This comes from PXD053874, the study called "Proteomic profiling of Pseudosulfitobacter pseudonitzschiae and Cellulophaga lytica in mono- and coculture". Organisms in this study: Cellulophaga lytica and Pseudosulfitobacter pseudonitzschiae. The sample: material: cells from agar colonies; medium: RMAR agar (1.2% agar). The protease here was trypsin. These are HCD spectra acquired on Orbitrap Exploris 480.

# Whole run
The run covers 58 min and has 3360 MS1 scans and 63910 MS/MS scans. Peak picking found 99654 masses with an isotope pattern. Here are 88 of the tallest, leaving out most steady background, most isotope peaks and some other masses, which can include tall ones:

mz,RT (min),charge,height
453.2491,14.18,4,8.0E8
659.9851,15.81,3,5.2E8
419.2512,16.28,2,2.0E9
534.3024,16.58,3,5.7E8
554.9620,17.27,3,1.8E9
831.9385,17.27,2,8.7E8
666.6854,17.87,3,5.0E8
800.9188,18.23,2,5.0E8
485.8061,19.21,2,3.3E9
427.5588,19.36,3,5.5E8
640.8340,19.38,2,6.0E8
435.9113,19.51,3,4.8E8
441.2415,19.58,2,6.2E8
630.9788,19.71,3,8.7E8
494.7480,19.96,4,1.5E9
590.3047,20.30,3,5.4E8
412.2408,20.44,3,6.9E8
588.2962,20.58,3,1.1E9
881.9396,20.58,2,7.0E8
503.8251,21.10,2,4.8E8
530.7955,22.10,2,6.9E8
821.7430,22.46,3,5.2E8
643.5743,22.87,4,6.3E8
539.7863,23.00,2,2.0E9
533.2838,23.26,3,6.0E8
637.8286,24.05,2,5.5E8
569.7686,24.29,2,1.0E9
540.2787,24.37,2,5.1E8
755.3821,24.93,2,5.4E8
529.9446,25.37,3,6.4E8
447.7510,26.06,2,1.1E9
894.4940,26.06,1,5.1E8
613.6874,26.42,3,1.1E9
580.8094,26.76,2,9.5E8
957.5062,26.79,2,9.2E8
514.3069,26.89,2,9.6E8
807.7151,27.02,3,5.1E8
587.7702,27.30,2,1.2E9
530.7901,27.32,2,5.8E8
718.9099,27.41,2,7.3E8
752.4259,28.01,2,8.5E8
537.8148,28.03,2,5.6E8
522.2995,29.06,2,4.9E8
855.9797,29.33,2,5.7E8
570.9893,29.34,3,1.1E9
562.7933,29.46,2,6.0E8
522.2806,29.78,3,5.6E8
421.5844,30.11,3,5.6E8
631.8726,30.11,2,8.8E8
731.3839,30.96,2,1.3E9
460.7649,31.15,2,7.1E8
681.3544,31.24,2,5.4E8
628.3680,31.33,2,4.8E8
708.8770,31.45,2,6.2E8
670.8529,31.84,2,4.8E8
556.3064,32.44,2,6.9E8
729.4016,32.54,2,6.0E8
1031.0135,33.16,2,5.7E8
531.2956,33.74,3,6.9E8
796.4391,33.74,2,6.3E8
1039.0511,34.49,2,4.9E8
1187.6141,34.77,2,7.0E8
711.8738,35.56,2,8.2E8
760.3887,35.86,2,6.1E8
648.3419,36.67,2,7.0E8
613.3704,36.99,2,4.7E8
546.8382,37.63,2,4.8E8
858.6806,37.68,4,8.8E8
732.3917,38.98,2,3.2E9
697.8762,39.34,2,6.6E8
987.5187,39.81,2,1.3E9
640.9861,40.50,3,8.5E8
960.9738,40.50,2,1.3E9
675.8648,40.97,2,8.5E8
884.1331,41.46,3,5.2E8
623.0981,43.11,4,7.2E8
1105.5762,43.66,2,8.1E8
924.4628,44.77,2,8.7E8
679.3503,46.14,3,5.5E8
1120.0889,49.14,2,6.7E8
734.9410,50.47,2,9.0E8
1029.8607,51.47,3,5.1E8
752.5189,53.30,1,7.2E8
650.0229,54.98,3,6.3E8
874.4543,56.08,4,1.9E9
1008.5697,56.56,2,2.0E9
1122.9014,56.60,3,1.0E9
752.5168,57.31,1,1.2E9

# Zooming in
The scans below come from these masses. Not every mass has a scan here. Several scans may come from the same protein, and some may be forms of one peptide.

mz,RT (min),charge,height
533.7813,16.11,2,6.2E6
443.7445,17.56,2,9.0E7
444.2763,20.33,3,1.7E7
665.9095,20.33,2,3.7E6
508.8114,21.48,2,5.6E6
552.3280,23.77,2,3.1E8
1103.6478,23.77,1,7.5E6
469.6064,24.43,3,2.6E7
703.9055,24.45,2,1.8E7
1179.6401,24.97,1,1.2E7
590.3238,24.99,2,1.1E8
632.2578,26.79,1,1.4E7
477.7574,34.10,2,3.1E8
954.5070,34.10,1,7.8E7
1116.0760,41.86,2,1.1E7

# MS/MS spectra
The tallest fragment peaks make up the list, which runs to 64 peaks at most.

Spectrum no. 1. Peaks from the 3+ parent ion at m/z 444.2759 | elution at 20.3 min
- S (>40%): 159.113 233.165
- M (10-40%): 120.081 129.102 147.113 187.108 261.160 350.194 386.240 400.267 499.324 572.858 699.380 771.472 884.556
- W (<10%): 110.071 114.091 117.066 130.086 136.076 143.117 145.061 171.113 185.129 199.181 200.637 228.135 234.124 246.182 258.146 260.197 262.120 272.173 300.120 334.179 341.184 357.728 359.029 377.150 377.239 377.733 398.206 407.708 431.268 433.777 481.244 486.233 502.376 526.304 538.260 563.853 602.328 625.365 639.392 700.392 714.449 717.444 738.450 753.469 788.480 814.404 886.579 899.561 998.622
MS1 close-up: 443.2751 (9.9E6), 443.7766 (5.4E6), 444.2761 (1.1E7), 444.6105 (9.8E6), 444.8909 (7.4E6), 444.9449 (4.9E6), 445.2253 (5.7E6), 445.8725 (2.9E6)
Fragment annotation: 147.113 [y1 +K]; 246.182 [y2 +V]; 502.376 [y4 +KK]; 714.449 [y6 +PD]; 357.728 [y6++]; 771.472 [y7 +G]; 386.240 [y7++]; 884.556 [y8 +I]; 499.324 [y9++ +I]; 572.858 [y10++ +F]; 187.108 [b2 +SV]; 334.179 [b3 +F]; 129.102 [y1-H2O]; 130.086 [y1-NH3]; 753.469 [y7-H2O]; 377.239 [y7-H2O++]; 433.777 [y8-H2O++]; 563.853 [y10-H2O++]; 159.113 [a2]; 143.117 [internal-IG-CO]; 171.113 [internal-IG]; 233.165 [internal-FI-CO]; 261.160 [internal-FI]; 341.184 [internal-PDK]; 398.206 [internal-GPDK]; 431.268 [internal-FIIG]; 120.081 [immonium F]
Sequence: SVFIIGPDKKVK
Chance of being right: 0.99
From: Peroxidase (Celly_1157, F0RFN7)
Apparently also in the isolation window: SGINFDPSDPRK [z=3] - 145.061 [b2]; 258.146 [b3]; 400.267 [y3]; 602.328 [y5]; 699.380 [y6]; 814.404 [y7]

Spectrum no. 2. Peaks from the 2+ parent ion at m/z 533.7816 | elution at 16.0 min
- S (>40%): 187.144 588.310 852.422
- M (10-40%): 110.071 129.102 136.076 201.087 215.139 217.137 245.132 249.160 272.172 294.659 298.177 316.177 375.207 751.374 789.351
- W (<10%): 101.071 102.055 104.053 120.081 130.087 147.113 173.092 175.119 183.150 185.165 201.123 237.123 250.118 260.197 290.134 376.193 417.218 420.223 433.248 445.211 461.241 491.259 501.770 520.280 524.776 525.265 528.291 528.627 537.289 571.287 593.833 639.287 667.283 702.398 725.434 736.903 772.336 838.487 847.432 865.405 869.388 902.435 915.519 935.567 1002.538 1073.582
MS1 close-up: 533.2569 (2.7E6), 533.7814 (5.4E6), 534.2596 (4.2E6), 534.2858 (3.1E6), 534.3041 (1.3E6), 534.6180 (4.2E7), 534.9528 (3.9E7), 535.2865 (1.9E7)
Fragment annotation: 175.119 [y1 +R]; 420.223 [y4 +STG]; 491.259 [y5 +A]; 588.310 [y6 +P]; 294.659 [y6++]; 751.374 [y7 +Y]; 376.193 [y7++]; 852.422 [y8 +T]; 215.139 [b2 +TL]; 571.287 [y6-NH3]; 298.177 [b3-H2O]; 461.241 [b4-H2O]; 187.144 [a2]; 524.776 [precursor-H2O++]; 525.265 [precursor-NH3++]; 136.076 [immonium Y]
Sequence: TLTYPASTGR
Chance of being right: 0.99
From: Peroxidase (Celly_1157, F0RFN7)

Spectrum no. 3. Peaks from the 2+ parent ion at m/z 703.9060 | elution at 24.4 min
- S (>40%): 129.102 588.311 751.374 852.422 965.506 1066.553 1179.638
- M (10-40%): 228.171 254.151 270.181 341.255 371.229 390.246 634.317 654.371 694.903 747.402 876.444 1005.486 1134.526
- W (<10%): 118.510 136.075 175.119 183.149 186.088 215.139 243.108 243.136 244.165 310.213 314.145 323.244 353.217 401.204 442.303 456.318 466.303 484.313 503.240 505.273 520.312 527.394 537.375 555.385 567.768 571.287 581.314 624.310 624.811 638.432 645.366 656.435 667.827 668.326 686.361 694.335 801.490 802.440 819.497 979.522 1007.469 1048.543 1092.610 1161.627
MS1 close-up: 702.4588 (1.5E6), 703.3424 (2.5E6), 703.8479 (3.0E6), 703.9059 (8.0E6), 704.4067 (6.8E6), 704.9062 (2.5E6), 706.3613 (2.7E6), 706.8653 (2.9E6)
Against scan 2, this peptide measures about 340.25 Da heavier. Recurring here: scan 2's y1, y6, y7 and y8. Moved by the same mass: that scan's b2 to 555.385 (b5 here).
Fragment annotation: 175.119 [y1 +R]; 588.311 [y6]; 751.374 [y7 +Y]; 852.422 [y8 +T]; 965.506 [y9 +L]; 1066.553 [y10 +T]; 1179.638 [y11 +L]; 654.371 [y12++ +K]; 228.171 [b2 +VK]; 341.255 [b3 +L]; 442.303 [b4 +T]; 555.385 [b5 +L]; 656.435 [b6 +T]; 819.497 [b7 +Y]; 571.287 [y6-NH3]; 1048.543 [y10-H2O]; 1161.627 [y11-H2O]; 581.314 [y11-H2O++]; 645.366 [y12-H2O++]; 323.244 [b3-H2O]; 537.375 [b5-H2O]; 801.490 [b7-H2O]; 527.394 [a5]; 694.903 [precursor-H2O++]; 215.139 [internal-LT]; 456.318 [internal-KLTL]; 136.075 [immonium Y]
Sequence: VKLTLTYPASTGR
Chance of being right: 0.99
From: Peroxidase (Celly_1157, F0RFN7)

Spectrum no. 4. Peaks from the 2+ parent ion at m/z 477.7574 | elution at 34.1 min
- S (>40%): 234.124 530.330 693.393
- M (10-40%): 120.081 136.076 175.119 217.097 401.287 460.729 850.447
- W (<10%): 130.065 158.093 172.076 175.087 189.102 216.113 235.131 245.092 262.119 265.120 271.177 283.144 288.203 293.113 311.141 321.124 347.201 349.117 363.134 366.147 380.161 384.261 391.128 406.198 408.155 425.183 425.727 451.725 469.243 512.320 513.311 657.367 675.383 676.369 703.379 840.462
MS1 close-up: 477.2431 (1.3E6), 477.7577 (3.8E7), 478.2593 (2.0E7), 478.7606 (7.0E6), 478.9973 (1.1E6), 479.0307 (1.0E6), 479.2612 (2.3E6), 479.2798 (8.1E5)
Fragment annotation: 175.119 [y1 +R]; 288.203 [y2 +L]; 401.287 [y3 +L]; 530.330 [y4 +E]; 693.393 [y5 +Y]; 347.201 [y5++]; 840.462 [y6 +F]; 262.119 [b2 +NF]; 425.183 [b3 +Y]; 158.093 [y1-NH3]; 271.177 [y2-NH3]; 384.261 [y3-NH3]; 512.320 [y4-H2O]; 675.383 [y5-H2O]; 676.369 [y5-NH3]; 245.092 [b2-NH3]; 408.155 [b3-NH3]; 234.124 [a2]; 469.243 [precursor-NH3++]; 265.120 [internal-YE-CO]; 283.144 [internal-FY-CO]; 293.113 [internal-YE]; 311.141 [internal-FY]; 406.198 [internal-YEL]; 120.081 [immonium F]; 136.076 [immonium Y]
Sequence: NFYELLR
Chance of being right: 0.99
From: Peroxidase (Celly_1157, F0RFN7)

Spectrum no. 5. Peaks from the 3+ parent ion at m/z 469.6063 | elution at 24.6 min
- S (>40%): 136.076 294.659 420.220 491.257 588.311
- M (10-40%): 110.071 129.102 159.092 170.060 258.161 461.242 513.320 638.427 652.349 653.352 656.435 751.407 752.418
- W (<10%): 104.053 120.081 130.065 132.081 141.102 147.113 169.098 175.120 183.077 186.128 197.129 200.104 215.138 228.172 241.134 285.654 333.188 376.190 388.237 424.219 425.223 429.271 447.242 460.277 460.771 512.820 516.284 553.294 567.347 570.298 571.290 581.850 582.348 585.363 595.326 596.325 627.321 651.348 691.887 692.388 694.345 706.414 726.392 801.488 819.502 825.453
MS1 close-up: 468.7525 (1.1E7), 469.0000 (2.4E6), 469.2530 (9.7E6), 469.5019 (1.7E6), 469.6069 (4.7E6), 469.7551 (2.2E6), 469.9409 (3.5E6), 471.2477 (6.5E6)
Same neutral mass as scan 3, at another charge and at about the same time. The peaks in common include scan 3's b2, b6, b7, y1 and y6.
Fragment annotation: 175.120 [y1 +R]; 333.188 [y3 +TG]; 420.220 [y4 +S]; 491.257 [y5 +A]; 588.311 [y6 +P]; 294.659 [y6++]; 376.190 [y7++ +Y]; 228.172 [b2 +VK]; 656.435 [b6]; 819.502 [b7 +Y]; 570.298 [y6-H2O]; 571.290 [y6-NH3]; 285.654 [y6-H2O++]; 638.427 [b6-H2O]; 801.488 [b7-H2O]; 141.102 [internal-PA-CO]; 169.098 [internal-PA]; 197.129 [internal-LT-H2O]; 215.138 [internal-LT]; 429.271 [internal-LTLT]; 136.076 [immonium Y]
Sequence: VKLTLTYPASTGR
Chance of being right: 0.98
From: Peroxidase (Celly_1157, F0RFN7)

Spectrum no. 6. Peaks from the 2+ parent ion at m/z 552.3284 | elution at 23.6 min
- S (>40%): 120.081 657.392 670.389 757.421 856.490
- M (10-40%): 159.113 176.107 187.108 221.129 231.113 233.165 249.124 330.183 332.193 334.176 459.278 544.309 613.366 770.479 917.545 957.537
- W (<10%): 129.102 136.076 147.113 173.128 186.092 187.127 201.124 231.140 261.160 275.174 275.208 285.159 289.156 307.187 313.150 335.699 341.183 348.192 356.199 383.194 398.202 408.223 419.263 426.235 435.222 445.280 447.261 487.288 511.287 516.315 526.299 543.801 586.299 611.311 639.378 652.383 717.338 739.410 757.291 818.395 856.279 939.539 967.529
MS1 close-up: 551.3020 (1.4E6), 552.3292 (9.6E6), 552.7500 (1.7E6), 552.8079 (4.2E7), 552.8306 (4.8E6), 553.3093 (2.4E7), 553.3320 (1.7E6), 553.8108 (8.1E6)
Relative to scan 1, the neutral mass is about 227.16 Da lighter. Shared peaks include scan 1's b2, b3 and y1. Shifted by that mass, divided by the ion's charge: that scan's y4 to 275.208 (y2 here), y6 to 487.288 (y4 here), y7 to 544.309 (y5 here), y8 to 657.392 (y6 here), y10++ to 459.278 (y8++ here).
Fragment annotation: 147.113 [y1 +K]; 275.208 [y2 +K]; 487.288 [y4 +PD]; 544.309 [y5 +G]; 657.392 [y6 +I]; 770.479 [y7 +I]; 917.545 [y8 +F]; 459.278 [y8++]; 187.108 [b2 +SV]; 334.176 [b3 +F]; 447.261 [b4 +I]; 957.537 [b9]; 129.102 [y1-H2O]; 526.299 [y5-H2O]; 639.378 [y6-H2O]; 159.113 [a2]; 419.263 [a4]; 341.183 [internal-PDK]; 383.194 [internal-IGPD]; 398.202 [internal-GPDK]; 120.081 [immonium F]
Sequence: SVFIIGPDKK
Chance of being right: 0.99
From: Peroxidase (Celly_1157, F0RFN7)
Apparently also in the isolation window: FTVSGPAIGGAK [z=2] - 249.124 [b2]; 332.193 [y4]; 348.192 [b3]; 435.222 [b4]; 445.280 [y5]; 516.315 [y6]; 613.366 [y7]; 670.389 [y8]; 757.421 [y9]; 856.490 [y10]

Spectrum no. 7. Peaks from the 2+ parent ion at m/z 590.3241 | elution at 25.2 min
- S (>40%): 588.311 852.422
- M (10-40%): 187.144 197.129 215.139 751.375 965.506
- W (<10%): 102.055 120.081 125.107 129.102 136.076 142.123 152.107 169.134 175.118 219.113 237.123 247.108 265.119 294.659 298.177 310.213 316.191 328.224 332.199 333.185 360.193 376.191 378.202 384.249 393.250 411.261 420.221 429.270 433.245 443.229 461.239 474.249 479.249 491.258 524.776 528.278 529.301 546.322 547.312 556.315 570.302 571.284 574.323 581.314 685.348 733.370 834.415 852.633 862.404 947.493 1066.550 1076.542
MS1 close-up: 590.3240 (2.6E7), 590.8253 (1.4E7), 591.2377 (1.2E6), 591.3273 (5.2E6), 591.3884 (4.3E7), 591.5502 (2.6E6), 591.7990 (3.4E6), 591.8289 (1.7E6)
Compared with scan 2, this peptide measures about 113.09 Da heavier. Recurring here: scan 2's y1, y4, y5, y6, y6++, y7, y7++ and y8. Moved by the same mass: scan 2's b2 to 328.224 (b3 here).
Fragment annotation: 175.118 [y1 +R]; 333.185 [y3 +TG]; 420.221 [y4 +S]; 491.258 [y5 +A]; 588.311 [y6 +P]; 294.659 [y6++]; 751.375 [y7 +Y]; 376.191 [y7++]; 852.422 [y8 +T]; 965.506 [y9 +L]; 1066.550 [y10 +T]; 215.139 [b2 +LT]; 328.224 [b3 +L]; 429.270 [b4 +T]; 570.302 [y6-H2O]; 571.284 [y6-NH3]; 733.370 [y7-H2O]; 834.415 [y8-H2O]; 947.493 [y9-H2O]; 474.249 [y9-H2O++]; 524.776 [y10-H2O++]; 197.129 [b2-H2O]; 310.213 [b3-H2O]; 411.261 [b4-H2O]; 574.323 [b5-H2O]; 187.144 [a2]; 581.314 [precursor-H2O++]; 237.123 [internal-TY-CO]; 247.108 [internal-TY-H2O]; 265.119 [internal-TY]; 360.193 [internal-LTY-H2O]; 378.202 [internal-LTY]; 479.249 [internal-TLTY]; 136.076 [immonium Y]
Sequence: LTLTYPASTGR
Chance of being right: 0.99
From: Peroxidase (Celly_1157, F0RFN7)

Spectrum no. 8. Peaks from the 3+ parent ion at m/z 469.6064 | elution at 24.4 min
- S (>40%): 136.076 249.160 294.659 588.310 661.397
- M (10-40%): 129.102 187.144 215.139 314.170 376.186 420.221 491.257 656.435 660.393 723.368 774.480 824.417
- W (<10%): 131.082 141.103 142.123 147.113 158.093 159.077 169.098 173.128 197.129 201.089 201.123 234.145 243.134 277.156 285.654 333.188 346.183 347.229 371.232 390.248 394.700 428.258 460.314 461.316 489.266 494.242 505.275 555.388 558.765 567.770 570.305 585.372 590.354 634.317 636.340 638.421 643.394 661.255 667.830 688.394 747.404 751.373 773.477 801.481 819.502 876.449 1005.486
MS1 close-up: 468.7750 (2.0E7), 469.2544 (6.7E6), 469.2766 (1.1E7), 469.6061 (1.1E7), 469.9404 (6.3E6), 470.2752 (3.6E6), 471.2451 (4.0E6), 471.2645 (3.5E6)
Same neutral mass as scan 3, in a different charge state and at about the same time. Recurring here: that scan's b5, b6, b7, y6 and y7.
Fragment annotation: 333.188 [y3 +TGR]; 420.221 [y4 +S]; 491.257 [y5 +A]; 588.310 [y6 +P]; 294.659 [y6++]; 751.373 [y7 +Y]; 555.388 [b5]; 656.435 [b6 +T]; 819.502 [b7 +Y]; 158.093 [y1-NH3]; 570.305 [y6-H2O]; 285.654 [y6-H2O++]; 638.421 [b6-H2O]; 801.481 [b7-H2O]; 131.082 [internal-AS-CO]; 141.103 [internal-PA-CO]; 159.077 [internal-AS]; 169.098 [internal-PA]; 187.144 [internal-LT-CO]; 197.129 [internal-LT-H2O]; 215.139 [internal-LT]; 136.076 [immonium Y]
Sequence: VKLTLTYPASTGR
Chance of being right: 0.99
From: Peroxidase (Celly_1157, F0RFN7)
Apparently also in the isolation window: YIAEIISK [z=2] - 147.113 [y1]; 234.145 [y2]; 277.156 [b2]; 347.229 [y3]; 460.314 [y4]; 660.393 [y6]; 773.477 [y7]

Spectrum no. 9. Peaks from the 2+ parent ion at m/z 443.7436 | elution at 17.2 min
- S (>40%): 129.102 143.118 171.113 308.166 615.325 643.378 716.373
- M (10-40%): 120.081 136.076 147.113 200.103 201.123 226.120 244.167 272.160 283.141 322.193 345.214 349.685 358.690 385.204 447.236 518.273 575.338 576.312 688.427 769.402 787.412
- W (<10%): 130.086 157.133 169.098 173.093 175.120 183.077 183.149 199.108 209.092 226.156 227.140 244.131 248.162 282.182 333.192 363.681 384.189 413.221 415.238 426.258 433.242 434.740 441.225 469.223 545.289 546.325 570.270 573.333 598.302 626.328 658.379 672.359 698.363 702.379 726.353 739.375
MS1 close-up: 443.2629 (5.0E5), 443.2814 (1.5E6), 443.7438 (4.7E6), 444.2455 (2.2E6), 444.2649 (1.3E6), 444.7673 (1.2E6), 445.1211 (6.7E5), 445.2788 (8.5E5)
Fragment annotation: 147.113 [y1 +K]; 333.192 [y2 +W]; 447.236 [y3 +N]; 518.273 [y4 +A]; 615.325 [y5 +P]; 308.166 [y5++]; 716.373 [y6 +T]; 358.690 [y6++]; 787.412 [y7 +A]; 171.113 [b2 +VA]; 272.160 [b3 +T]; 129.102 [y1-H2O]; 130.086 [y1-NH3]; 598.302 [y5-NH3]; 698.363 [y6-H2O]; 349.685 [y6-H2O++]; 769.402 [y7-H2O]; 385.204 [y7-H2O++]; 143.118 [a2]; 244.167 [a3]; 434.740 [precursor-H2O++]; 169.098 [internal-PA]; 173.093 [internal-AT]; 199.108 [internal-TP]; 283.141 [internal-PAN]; 384.189 [internal-TPAN]; 469.223 [internal-PANW]
Sequence: VATPANWK
Chance of being right: 0.99
From: Peroxidase (Celly_1157, F0RFN7)

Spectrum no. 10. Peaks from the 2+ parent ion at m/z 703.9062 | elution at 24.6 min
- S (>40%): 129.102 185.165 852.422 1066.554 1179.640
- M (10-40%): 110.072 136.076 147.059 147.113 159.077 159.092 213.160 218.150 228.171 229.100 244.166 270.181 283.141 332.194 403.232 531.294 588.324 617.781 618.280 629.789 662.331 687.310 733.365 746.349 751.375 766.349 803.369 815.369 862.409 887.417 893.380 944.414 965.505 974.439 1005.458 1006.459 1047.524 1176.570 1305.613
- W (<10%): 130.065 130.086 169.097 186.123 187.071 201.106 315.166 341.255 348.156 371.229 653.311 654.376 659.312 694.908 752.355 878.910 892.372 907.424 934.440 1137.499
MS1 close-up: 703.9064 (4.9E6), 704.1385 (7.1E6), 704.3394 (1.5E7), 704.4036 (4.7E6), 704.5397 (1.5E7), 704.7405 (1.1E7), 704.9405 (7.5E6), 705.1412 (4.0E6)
Same precursor as scan 3 and at about the same time. Shared peaks include that scan's b2, b3, y7, y8, y9, y10, y11 and y12++.
Fragment annotation: 751.375 [y7]; 852.422 [y8 +T]; 965.505 [y9 +L]; 1066.554 [y10 +T]; 1179.640 [y11 +L]; 654.376 [y12++ +K]; 228.171 [b2 +VK]; 341.255 [b3 +L]; 733.365 [y7-H2O]; 136.076 [immonium Y]
Sequence: VKLTLTYPASTGR
Chance of being right: 0.99
From: Peroxidase (Celly_1157, F0RFN7)

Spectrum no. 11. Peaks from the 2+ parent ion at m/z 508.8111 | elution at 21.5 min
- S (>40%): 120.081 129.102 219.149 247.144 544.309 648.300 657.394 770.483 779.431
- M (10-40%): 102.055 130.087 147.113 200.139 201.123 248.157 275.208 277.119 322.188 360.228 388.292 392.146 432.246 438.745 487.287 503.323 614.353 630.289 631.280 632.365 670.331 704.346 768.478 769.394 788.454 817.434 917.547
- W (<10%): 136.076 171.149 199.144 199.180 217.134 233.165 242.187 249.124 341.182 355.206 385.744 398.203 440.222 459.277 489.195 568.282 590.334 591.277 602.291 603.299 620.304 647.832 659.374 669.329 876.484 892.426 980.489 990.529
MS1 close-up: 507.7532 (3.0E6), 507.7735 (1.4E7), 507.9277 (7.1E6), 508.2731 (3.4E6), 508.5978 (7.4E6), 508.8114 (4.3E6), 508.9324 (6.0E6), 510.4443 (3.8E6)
Against scan 6, this peptide measures about 87.03 Da lighter. Recurring here: scan 6's y1, y2, y4, y5, y6, y7, y8 and y8++. Shifted by that mass: scan 6's b3 to 247.144 (b2 here), b4 to 360.228 (b3 here).
Fragment annotation: 147.113 [y1 +K]; 275.208 [y2 +K]; 487.287 [y4 +PD]; 544.309 [y5 +G]; 657.394 [y6 +I]; 770.483 [y7 +I]; 385.744 [y7++]; 917.547 [y8 +F]; 459.277 [y8++]; 247.144 [b2 +VF]; 360.228 [b3 +I]; 129.102 [y1-H2O]; 130.087 [y1-NH3]; 219.149 [a2]; 341.182 [internal-PDK]; 398.203 [internal-GPDK]; 120.081 [immonium F]
Sequence: VFIIGPDKK
Chance of being right: 0.99
From: Peroxidase (Celly_1157, F0RFN7)

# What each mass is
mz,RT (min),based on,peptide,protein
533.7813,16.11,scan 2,TLTYPASTGR,Peroxidase (F0RFN7)
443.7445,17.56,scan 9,VATPANWK,Peroxidase (F0RFN7)
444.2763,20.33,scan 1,SVFIIGPDKKVK,Peroxidase (F0RFN7)
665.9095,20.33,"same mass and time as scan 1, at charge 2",SVFIIGPDKKVK,Peroxidase (F0RFN7)
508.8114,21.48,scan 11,VFIIGPDKK,Peroxidase (F0RFN7)
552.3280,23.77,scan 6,SVFIIGPDKK,Peroxidase (F0RFN7)
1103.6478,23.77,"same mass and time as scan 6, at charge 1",SVFIIGPDKK,Peroxidase (F0RFN7)
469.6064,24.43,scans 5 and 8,VKLTLTYPASTGR,Peroxidase (F0RFN7)
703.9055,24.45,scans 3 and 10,VKLTLTYPASTGR,Peroxidase (F0RFN7)
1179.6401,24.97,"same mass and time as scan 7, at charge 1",LTLTYPASTGR,Peroxidase (F0RFN7)
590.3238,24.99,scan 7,LTLTYPASTGR,Peroxidase (F0RFN7)
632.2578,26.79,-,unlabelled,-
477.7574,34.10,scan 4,NFYELLR,Peroxidase (F0RFN7)
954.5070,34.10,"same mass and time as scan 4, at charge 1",NFYELLR,Peroxidase (F0RFN7)
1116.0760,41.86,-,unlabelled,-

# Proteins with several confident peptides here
- Scans 1, 2, 3, 4, 5, 6, 7, 8, 9, 10 and 11: 8 peptides of Peroxidase (Celly_1157, F0RFN7). These scans cover residues 124-153 and 166-173 of its 212 residues.